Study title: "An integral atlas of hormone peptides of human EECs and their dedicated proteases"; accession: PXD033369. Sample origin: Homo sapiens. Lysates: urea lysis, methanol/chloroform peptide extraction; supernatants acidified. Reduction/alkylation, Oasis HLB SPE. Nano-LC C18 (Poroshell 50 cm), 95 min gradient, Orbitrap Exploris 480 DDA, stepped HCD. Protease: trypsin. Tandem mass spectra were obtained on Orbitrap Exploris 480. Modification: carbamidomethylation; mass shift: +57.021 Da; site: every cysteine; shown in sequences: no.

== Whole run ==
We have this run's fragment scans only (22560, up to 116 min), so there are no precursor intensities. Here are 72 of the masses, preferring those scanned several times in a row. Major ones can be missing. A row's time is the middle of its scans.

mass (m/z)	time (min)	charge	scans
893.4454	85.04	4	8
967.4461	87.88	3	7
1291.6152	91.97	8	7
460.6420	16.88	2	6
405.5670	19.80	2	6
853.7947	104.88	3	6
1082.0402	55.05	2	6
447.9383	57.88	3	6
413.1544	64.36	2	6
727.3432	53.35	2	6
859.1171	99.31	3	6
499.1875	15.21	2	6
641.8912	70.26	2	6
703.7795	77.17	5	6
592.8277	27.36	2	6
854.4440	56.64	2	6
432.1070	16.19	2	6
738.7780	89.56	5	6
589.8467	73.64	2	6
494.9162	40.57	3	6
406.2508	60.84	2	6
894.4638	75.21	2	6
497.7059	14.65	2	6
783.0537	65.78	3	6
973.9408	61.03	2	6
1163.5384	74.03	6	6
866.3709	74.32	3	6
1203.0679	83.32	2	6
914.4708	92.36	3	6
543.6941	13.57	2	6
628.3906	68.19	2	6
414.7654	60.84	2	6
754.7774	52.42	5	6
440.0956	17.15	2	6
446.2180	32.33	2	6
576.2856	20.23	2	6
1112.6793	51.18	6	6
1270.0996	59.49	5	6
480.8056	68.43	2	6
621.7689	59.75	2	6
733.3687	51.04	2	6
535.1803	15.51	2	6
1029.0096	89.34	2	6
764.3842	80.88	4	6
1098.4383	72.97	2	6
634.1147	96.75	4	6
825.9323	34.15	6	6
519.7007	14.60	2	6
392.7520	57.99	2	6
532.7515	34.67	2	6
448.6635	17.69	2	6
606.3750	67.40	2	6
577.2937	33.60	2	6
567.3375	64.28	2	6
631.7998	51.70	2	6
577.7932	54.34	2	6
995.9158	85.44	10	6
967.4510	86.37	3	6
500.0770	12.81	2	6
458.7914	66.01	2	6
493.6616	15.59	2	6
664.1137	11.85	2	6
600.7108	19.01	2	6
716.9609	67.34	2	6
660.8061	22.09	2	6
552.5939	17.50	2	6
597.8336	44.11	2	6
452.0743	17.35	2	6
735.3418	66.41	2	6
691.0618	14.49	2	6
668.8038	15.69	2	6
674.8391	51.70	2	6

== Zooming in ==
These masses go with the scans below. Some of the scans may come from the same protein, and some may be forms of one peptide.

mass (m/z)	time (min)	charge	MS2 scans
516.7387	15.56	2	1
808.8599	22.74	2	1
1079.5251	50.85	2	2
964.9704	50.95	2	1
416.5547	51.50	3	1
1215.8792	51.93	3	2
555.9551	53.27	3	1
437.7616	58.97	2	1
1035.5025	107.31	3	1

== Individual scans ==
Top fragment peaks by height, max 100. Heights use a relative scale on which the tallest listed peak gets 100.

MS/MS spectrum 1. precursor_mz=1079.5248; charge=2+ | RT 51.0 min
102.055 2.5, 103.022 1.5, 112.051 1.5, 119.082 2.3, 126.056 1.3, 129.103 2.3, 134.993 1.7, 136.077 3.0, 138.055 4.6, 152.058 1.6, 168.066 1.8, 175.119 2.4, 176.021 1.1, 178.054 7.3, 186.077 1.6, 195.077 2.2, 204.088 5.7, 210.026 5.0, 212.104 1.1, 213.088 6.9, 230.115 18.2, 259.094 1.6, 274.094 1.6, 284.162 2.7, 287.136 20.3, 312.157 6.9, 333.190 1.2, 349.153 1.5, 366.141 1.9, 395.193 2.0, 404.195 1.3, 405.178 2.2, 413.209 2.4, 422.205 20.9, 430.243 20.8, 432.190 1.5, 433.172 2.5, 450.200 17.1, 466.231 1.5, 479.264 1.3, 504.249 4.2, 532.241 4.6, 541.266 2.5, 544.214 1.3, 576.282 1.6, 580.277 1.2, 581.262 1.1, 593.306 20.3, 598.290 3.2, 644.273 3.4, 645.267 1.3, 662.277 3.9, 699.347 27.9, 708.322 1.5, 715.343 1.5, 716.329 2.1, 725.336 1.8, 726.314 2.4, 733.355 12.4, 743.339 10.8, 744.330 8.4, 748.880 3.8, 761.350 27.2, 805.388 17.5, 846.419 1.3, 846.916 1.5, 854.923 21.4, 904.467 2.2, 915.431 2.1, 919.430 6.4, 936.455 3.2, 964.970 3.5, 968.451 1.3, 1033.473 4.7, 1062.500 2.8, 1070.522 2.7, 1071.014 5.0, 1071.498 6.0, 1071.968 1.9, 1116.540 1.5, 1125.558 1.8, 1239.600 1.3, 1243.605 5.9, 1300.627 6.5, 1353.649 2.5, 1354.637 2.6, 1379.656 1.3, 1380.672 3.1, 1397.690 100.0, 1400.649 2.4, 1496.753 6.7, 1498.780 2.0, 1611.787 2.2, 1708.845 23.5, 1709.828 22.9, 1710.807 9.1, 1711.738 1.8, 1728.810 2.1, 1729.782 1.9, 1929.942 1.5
Peak identities: 175.119 (y(1)+); 333.190 (y(3)+); 430.243 (y(4)+); 593.306 (y(5)+); 805.388 (y(7)+); 919.430 (y(8)+); 1033.473 (y(9)+); 1243.605 (y(11)+); 1300.627 (y(12)+); 1397.690 (y(13)+); 699.347 (y(13)++); 1496.753 (y(14)+); 748.880 (y(14)++); 1611.787 (y(15)+); 1708.845 (y(16)+); 854.923 (y(16)++); 936.455 (y(17)++); 964.970 (y(18)++); 230.115 (b(2)+); 287.136 (b(3)+); 450.200 (b(4)+); 662.277 (b(6)+); 761.350 (b(7)+); 915.431 (b(9)+); 1125.558 (b(11)+); 1239.600 (b(12)+); 1353.649 (b(13)+); 576.282 (y(5)-NH3+); 1380.672 (y(13)-NH3+); 212.104 (b(2)-H2O+); 213.088 (b(2)-NH3+); 432.190 (b(4)-H2O+); 433.172 (b(4)-NH3+); 644.273 (b(6)-H2O+); 743.339 (b(7)-H2O+); 744.330 (b(7)-NH3+); 422.205 (a(4)+); 733.355 (a(7)+); 1070.522 (precursor-H2O++); 1071.014 (precursor-NH3++); 312.157 (internal PDV); 349.153 (internal QGY); 466.231 (internal PDVPG); 479.264 (internal PGPLN); 136.077 (imm Y)
Best match: TQGYPDVPGPLNNPDYPGTR [0.99]

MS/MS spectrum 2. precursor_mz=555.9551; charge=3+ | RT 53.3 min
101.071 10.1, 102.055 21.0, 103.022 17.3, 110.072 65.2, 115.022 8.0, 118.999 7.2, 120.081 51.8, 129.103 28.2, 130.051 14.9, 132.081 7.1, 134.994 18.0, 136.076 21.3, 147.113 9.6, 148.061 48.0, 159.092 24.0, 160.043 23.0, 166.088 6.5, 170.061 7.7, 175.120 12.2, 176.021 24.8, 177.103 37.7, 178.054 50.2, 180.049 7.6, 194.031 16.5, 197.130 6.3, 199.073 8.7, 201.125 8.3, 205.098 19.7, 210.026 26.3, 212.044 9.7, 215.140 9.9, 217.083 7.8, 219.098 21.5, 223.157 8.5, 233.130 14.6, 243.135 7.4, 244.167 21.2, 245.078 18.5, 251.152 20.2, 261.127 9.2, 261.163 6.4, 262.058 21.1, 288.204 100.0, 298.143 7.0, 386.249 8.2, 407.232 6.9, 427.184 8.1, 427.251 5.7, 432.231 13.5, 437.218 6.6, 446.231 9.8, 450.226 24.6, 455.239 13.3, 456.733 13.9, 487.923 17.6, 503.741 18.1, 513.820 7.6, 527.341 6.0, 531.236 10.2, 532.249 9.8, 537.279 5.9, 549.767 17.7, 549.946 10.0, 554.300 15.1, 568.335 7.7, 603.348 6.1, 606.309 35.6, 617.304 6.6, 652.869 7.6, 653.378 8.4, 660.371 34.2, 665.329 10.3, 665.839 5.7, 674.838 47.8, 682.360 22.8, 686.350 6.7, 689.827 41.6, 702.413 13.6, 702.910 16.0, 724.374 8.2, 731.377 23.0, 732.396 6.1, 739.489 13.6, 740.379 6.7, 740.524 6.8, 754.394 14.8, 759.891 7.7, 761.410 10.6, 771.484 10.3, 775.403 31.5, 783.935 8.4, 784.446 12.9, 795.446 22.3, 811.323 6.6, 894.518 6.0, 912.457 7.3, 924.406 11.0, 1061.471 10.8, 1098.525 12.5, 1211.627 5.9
Peak identities: 175.120 (y(1)+); 288.204 (y(2)+); 603.348 (y(5)+); 660.371 (y(6)+); 775.403 (y(7)+); 912.457 (y(8)+); 456.733 (y(8)++); 1098.525 (y(10)+); 549.767 (y(10)++); 606.309 (y(11)++); 674.838 (y(12)++); 450.226 (y(12)+++); 731.377 (y(13)++); 487.923 (y(13)+++); 205.098 (b(2)+); 455.239 (b(4)+); 754.394 (b(7)+); 446.231 (b(8)++); 503.741 (b(9)++); 532.249 (b(10)++); 689.827 (b(13)++); 665.839 (y(12)-H2O++); 177.103 (a(2)+); 427.251 (a(4)+); 549.946 (precursor-H2O+++); 201.125 (internal SL); 223.157 (internal LH-CO); 251.152 (internal LH); 261.163 (internal FL); 437.218 (internal HLGE); 102.055 (imm E); 110.072 (imm H); 120.081 (imm F)
Best match: GFLHLGEHDGSLDLR [0.99]

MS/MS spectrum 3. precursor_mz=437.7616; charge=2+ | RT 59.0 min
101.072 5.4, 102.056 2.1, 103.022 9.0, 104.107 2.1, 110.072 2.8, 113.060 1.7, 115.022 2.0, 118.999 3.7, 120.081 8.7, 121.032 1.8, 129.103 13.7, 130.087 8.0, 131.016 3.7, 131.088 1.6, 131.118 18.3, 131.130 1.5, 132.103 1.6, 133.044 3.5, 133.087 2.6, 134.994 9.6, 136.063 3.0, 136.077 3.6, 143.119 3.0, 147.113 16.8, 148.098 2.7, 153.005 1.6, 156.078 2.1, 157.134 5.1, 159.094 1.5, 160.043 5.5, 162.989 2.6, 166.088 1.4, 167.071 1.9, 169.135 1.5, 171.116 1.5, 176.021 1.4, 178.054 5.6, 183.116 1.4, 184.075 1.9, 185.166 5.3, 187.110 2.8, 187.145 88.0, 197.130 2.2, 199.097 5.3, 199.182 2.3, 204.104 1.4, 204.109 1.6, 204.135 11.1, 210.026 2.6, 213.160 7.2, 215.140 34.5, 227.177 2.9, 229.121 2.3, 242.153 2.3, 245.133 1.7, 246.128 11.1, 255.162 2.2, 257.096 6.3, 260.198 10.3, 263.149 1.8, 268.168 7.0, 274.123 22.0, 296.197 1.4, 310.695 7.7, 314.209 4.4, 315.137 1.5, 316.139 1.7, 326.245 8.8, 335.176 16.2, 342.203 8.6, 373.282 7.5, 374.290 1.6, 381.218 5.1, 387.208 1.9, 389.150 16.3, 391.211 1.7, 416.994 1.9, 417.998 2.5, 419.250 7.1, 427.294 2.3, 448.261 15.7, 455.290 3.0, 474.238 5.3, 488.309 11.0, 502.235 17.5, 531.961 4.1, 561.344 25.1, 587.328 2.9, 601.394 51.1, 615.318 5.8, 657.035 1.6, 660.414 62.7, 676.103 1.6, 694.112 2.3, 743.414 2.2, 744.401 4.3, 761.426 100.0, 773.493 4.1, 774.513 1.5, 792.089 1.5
Peak identities: 147.113 (y(1)+); 260.198 (y(2)+); 373.282 (y(3)+); 488.309 (y(4)+); 601.394 (y(5)+); 761.426 (y(6)+); 381.218 (y(6)++); 274.123 (b(2)+); 387.208 (b(3)+); 502.235 (b(4)+); 615.318 (b(5)+); 129.103 (y(1)-H2O+); 130.087 (y(1)-NH3+); 743.414 (y(6)-H2O+); 744.401 (y(6)-NH3+); 246.128 (a(2)+); 474.238 (a(4)+); 587.328 (a(5)+); 342.203 (internal LDI); 389.150 (internal CLD); 455.290 (internal LDIL); 133.044 (imm C(cam))
Best match: ICLDILK [0.50] / LCLDLLK [0.50]
These differ only by I and L, which have the same mass.

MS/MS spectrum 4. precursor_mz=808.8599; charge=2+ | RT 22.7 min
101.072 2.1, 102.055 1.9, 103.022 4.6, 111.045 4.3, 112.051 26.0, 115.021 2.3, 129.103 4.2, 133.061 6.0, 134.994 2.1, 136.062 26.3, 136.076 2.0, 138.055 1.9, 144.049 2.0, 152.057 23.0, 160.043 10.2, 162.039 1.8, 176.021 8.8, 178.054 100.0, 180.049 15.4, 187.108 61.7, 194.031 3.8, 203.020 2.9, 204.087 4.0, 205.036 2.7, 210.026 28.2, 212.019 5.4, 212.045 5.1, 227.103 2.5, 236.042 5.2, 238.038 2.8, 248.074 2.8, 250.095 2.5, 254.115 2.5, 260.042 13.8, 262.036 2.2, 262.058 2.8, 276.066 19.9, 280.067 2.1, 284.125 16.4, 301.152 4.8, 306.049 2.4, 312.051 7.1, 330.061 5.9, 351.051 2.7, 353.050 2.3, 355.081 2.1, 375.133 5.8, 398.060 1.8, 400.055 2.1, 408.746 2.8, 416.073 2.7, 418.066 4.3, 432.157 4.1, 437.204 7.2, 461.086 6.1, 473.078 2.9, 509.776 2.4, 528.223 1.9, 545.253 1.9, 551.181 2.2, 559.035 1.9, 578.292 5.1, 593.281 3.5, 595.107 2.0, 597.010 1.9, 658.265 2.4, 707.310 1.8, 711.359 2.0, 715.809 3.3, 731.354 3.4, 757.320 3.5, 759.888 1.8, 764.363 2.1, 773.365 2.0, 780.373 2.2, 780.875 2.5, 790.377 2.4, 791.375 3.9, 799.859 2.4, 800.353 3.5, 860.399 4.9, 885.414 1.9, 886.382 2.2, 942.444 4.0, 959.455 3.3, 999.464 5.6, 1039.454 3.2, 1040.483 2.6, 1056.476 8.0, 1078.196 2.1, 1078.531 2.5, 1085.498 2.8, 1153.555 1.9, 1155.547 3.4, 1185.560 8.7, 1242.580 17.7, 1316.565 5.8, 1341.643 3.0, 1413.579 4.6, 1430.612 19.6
Peak identities: 187.108 (y(2)+); 301.152 (y(3)+); 731.354 (y(7)+); 860.399 (y(8)+); 1185.560 (y(11)+); 593.281 (y(11)++); 1242.580 (y(12)+); 1341.643 (y(13)+); 276.066 (b(2)+); 375.133 (b(3)+); 432.157 (b(4)+); 757.320 (b(7)+); 1085.498 (b(10)+); 1316.565 (b(12)+); 1430.612 (b(13)+); 715.809 (b(13)++); 284.125 (y(3)-NH3+); 942.444 (y(9)-NH3+); 1413.579 (b(13)-NH3+); 248.074 (a(2)+); 799.859 (precursor-H2O++); 800.353 (precursor-NH3++); 102.055 (imm E)
Best match: DCVGPEVEKACANPA [0.99]

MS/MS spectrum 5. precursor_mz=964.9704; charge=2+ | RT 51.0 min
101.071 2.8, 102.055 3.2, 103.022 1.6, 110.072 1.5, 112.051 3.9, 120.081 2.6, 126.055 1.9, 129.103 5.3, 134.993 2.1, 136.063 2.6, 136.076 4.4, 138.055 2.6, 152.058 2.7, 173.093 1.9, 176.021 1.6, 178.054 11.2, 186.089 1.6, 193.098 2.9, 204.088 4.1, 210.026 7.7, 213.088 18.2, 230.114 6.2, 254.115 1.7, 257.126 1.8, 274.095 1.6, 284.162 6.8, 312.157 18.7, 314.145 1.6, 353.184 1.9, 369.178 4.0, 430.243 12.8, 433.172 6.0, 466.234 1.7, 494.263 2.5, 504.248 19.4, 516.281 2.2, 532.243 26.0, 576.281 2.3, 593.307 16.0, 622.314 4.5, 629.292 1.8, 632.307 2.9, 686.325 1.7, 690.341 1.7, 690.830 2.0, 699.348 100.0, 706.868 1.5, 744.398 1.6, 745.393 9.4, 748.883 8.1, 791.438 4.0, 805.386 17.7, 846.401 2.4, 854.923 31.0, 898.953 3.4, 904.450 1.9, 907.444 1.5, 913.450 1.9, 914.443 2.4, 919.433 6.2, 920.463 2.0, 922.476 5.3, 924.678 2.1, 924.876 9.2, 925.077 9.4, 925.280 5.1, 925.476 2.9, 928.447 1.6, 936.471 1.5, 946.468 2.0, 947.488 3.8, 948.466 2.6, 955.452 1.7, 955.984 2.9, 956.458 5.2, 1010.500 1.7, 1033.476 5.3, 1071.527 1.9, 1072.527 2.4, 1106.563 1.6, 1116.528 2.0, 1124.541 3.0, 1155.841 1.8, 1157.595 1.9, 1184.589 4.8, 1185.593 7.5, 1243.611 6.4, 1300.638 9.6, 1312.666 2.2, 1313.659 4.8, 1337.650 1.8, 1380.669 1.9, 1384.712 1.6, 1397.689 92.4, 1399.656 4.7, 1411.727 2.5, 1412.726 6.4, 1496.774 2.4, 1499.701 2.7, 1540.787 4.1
Compared with scan 1, the neutral mass is about 229.11 Da lighter. The peaks in common include scan 1's y(8)+, y(9)+, y(11)+, y(12)+, y(13)+, y(13)++, y(14)++ and y(16)++. Moved by the same mass: scan 1's b(6)+ to 433.172 (b(4)+ here), b(7)+ to 532.243 (b(5)+ here), b(9)+ to 686.325 (b(7)+ here), b(12)+ to 1010.500 (b(10)+ here), b(13)+ to 1124.541 (b(11)+ here).
Peak identities: 430.243 (y(4)+); 593.307 (y(5)+); 805.386 (y(7)+); 919.433 (y(8)+); 1033.476 (y(9)+); 1243.611 (y(11)+); 622.314 (y(11)++); 1300.638 (y(12)+); 1397.689 (y(13)+); 699.348 (y(13)++); 748.883 (y(14)++); 854.923 (y(16)++); 433.172 (b(4)+); 532.243 (b(5)+); 629.292 (b(6)+); 686.325 (b(7)+); 1010.500 (b(10)+); 1124.541 (b(11)+); 1499.701 (b(14)+); 576.281 (y(5)-NH3+); 1380.669 (y(13)-NH3+); 690.341 (y(13)-H2O++); 690.830 (y(13)-NH3++); 846.401 (y(16)-NH3++); 193.098 (a(2)+); 504.248 (a(5)+); 956.458 (precursor-NH3++); 213.088 (internal PD); 312.157 (internal PDV); 369.178 (internal DVPG); 466.234 (internal PDVPG); 136.076 (imm Y)
Best match: GYPDVPGPLNNPDYPGTR [0.99]

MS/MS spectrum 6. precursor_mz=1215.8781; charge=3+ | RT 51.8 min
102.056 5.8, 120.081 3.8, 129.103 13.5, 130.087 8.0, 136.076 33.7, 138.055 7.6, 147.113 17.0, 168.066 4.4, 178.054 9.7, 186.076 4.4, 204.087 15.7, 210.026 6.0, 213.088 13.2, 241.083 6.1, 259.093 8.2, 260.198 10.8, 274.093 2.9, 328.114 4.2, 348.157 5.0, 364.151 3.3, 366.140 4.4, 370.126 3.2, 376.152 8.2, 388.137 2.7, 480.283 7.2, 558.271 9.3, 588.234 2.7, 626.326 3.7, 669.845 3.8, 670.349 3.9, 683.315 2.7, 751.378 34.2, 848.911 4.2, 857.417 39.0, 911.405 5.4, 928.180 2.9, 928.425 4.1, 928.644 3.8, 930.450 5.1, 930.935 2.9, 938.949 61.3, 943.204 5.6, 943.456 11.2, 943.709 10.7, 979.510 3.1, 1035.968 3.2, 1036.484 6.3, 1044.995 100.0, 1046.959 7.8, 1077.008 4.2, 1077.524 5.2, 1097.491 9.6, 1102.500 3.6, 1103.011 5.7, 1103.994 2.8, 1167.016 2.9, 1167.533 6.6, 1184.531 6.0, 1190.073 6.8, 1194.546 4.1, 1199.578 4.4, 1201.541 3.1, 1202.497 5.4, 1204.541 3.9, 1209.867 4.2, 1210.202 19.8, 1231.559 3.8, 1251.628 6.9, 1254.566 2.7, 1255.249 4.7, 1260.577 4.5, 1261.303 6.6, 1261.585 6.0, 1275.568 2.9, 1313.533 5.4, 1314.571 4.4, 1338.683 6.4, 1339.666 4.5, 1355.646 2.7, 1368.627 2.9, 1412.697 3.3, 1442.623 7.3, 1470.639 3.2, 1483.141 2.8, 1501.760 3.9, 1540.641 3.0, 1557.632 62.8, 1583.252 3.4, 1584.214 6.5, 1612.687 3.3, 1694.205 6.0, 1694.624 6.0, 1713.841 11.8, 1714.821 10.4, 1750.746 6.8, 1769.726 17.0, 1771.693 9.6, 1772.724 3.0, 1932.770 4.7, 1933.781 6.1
Peak identities: 147.113 (y(1)+); 260.198 (y(2)+); 480.283 (y(4)+); 1251.628 (y(11)+); 626.326 (y(11)++); 1338.683 (y(12)+); 669.845 (y(12)++); 1501.760 (y(13)+); 751.378 (y(13)++); 1713.841 (y(15)+); 857.417 (y(15)++); 938.949 (y(16)++); 1044.995 (y(18)++); 1102.500 (y(19)++); 1167.016 (y(20)++); 1231.559 (y(21)++); 364.151 (b(3)+); 683.315 (b(5)+); 911.405 (b(7)+); 1097.491 (b(8)+); 1184.531 (b(9)+); 1313.533 (b(10)+); 1442.623 (b(11)+); 1557.632 (b(12)+); 1769.726 (b(14)+); 1932.770 (b(15)+); 129.103 (y(1)-H2O+); 130.087 (y(1)-NH3+); 848.911 (y(15)-NH3++); 930.450 (y(16)-NH3++); 1035.968 (y(18)-H2O++); 1036.484 (y(18)-NH3++); 102.056 (a(1)+); 1209.867 (precursor-H2O+++); 1210.202 (precursor-NH3+++); 213.088 (internal DP); 241.083 (internal EE-H2O); 259.093 (internal EE); 328.114 (internal DPD); 376.152 (internal PDY); 588.234 (internal PDYPD); 136.076 (imm Y); 670.349 (y(12)++ 13C); 1103.011 (y(19)++ 13C); 1933.781 (b(15)+ 13C)
Best match: [Acetyl]-SAYYRNNWSEEDPDYPDYSGSQNRTQGYLK [0.99]

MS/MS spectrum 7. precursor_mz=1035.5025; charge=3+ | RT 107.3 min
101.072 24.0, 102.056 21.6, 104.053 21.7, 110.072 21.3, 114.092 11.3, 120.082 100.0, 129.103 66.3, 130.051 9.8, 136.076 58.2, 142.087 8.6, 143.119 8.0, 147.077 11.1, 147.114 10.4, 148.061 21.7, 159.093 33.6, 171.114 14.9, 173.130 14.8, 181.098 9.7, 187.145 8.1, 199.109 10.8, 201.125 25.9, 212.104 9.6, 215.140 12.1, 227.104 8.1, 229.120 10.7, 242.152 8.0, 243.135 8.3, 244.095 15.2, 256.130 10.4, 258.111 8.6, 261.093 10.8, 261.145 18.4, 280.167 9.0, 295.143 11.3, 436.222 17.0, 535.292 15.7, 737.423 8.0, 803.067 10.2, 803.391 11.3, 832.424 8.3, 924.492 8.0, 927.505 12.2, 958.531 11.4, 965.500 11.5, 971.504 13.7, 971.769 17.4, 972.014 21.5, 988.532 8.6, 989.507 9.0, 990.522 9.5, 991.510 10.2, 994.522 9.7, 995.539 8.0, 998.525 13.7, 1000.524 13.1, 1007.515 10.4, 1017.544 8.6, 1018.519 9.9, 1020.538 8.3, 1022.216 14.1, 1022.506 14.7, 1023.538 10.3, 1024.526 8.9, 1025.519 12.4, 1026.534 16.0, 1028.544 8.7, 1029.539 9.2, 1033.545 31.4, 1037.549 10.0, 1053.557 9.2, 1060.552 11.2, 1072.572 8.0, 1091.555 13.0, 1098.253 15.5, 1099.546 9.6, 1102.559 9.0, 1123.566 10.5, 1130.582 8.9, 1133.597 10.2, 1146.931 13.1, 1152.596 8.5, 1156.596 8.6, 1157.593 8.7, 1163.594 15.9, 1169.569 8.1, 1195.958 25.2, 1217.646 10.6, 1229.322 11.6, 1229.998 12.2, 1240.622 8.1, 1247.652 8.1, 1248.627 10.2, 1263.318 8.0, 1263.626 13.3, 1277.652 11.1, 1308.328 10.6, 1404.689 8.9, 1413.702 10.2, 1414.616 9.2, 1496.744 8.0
Peak identities: 147.114 (y(1)+); 737.423 (y(6)+); 994.522 (y(8)+); 1123.566 (y(9)+); 261.093 (b(2)+); 1163.594 (b(10)+); 1496.744 (b(12)+); 129.103 (y(1)-H2O+); 1413.702 (y(23)-H2O++); 1028.544 (b(9)-CH4SO+); 101.072 (imm Q); 102.056 (imm E); 104.053 (imm M); 120.082 (imm F); 136.076 (imm Y); 159.093 (imm W); 1029.539 (b(9)-CH4SO+ 13C)
Best match: [Acetyl]-AM[Oxidation]VSEFLKQAWFIENEEQEYVQTVK [0.40] / something else [0.60]

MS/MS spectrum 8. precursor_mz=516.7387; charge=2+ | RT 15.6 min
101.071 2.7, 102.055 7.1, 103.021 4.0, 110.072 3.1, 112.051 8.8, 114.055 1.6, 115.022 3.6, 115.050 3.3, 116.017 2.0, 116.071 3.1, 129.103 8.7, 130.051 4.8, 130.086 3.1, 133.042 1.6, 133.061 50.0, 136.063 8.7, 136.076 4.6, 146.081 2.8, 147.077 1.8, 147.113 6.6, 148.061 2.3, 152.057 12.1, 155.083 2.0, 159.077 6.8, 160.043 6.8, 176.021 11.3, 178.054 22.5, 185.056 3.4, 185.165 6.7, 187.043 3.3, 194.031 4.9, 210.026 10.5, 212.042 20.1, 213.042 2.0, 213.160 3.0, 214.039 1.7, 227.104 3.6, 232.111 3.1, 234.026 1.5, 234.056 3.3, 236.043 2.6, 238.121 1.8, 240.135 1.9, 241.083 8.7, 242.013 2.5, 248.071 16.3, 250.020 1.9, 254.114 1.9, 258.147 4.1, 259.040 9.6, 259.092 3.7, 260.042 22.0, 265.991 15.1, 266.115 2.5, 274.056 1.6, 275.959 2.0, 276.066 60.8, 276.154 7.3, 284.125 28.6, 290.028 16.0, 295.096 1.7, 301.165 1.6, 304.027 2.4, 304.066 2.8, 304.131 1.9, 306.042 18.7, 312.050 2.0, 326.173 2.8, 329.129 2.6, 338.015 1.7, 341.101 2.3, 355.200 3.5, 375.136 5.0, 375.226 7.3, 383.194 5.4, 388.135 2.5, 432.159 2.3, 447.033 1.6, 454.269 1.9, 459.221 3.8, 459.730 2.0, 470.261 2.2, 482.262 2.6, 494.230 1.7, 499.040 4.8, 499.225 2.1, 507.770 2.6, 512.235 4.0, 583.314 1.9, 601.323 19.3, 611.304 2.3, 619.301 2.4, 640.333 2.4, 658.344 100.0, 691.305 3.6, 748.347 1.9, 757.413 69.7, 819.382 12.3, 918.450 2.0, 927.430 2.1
Relative to scan 4, the neutral mass is about 584.24 Da lighter. The peaks in common include that scan's b(2)+, b(3)+ and b(4)+. Moved by the same mass, divided by the ion's charge: scan 4's y(7)+ to 147.113 (y(1)+ here), y(8)+ to 276.154 (y(2)+ here), y(11)+ to 601.323 (y(5)+ here), y(11)++ to 301.165 (y(5)++ here), y(12)+ to 658.344 (y(6)+ here).
Peak identities: 147.113 (y(1)+); 276.154 (y(2)+); 375.226 (y(3)+); 601.323 (y(5)+); 301.165 (y(5)++); 658.344 (y(6)+); 757.413 (y(7)+); 276.066 (b(2)+); 375.136 (b(3)+); 432.159 (b(4)+); 129.103 (y(1)-H2O+); 130.086 (y(1)-NH3+); 258.147 (y(2)-H2O+); 583.314 (y(5)-H2O+); 640.333 (y(6)-H2O+); 248.071 (a(2)+); 266.115 (internal GPE-H2O); 284.125 (internal GPE); 326.173 (internal PEV); 383.194 (internal VGPE); 102.055 (imm E); 133.042 (imm C(cam))
Best match: DCVGPEVEK [0.99]

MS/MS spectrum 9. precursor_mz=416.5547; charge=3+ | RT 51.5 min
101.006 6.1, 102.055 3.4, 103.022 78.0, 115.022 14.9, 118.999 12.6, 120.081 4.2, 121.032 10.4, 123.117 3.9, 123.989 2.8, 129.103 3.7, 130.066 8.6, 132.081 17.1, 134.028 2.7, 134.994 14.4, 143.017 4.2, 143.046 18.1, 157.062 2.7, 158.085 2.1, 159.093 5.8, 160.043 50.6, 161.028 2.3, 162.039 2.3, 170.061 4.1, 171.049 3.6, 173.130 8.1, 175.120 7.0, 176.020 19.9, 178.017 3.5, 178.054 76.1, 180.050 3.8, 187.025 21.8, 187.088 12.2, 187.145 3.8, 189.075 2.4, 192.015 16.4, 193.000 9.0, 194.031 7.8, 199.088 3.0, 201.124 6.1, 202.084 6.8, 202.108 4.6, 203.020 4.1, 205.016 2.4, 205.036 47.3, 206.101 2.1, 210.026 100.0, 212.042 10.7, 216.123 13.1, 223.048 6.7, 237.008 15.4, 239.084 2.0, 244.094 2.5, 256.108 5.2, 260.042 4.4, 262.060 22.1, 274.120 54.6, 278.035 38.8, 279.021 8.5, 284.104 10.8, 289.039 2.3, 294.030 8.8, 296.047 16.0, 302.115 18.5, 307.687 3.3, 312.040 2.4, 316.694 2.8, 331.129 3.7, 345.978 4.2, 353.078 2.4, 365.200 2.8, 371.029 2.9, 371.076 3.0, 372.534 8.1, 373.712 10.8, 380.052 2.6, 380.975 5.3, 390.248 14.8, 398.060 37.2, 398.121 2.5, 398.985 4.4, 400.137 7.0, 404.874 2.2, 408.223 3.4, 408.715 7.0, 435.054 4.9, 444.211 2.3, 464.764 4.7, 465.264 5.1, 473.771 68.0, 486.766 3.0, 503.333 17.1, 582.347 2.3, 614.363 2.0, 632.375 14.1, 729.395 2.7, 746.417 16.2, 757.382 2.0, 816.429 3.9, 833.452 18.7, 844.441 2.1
Peak identities: 175.120 (y(1)+); 390.248 (y(3)+); 503.333 (y(4)+); 632.375 (y(5)+); 316.694 (y(5)++); 746.417 (y(6)+); 373.712 (y(6)++); 833.452 (y(7)+); 473.771 (y(8)++); 302.115 (b(2)+); 614.363 (y(5)-H2O+); 307.687 (y(5)-H2O++); 729.395 (y(6)-NH3+); 365.200 (y(6)-NH3++); 816.429 (y(7)-NH3+); 408.223 (y(7)-H2O++); 408.715 (y(7)-NH3++); 464.764 (y(8)-H2O++); 284.104 (b(2)-H2O+); 274.120 (a(2)+); 331.129 (internal SNE); 444.211 (internal LSNE); 102.055 (imm E); 159.093 (imm W); 465.264 (y(8)-H2O++ 13C)
Best match: DWLSNELSKR [0.99]

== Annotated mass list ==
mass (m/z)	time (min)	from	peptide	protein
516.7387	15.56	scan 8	DCVGPEVEK	PGK1
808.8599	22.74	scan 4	DCVGPEVEKACANPA	PGK1
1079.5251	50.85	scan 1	TQGYPDVPGPLNNPDYPGTR	TMC5
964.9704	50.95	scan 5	GYPDVPGPLNNPDYPGTR	TMC5
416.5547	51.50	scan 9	DWLSNELSKR	ARF4
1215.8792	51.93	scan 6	[Acetyl]-SAYYRNNWSEEDPDYPDYSGSQNRTQGYLK	TMC5
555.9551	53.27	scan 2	GFLHLGEHDGSLDLR	TMC5
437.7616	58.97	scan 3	ICLDILK (I or L uncertain)	UBE2N (or a close relative)
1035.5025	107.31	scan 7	[Acetyl]-AM[Oxidation]VSEFLKQAWFIENEEQEYVQTVK (only a guess)	ANXA1, if the peptide is right

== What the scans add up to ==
- Scans 1, 2, 5 and 6: 4 peptides of Transmembrane channel-like protein 5 (TMC5, Q6UXY8). These scans cover residues 2-51 and 980-994 of its 1006 residues.
- Scans 4 and 8: 2 peptides of Phosphoglycerate kinase 1 (PGK1, P00558). These scans cover residues 98-112 of its 417 residues.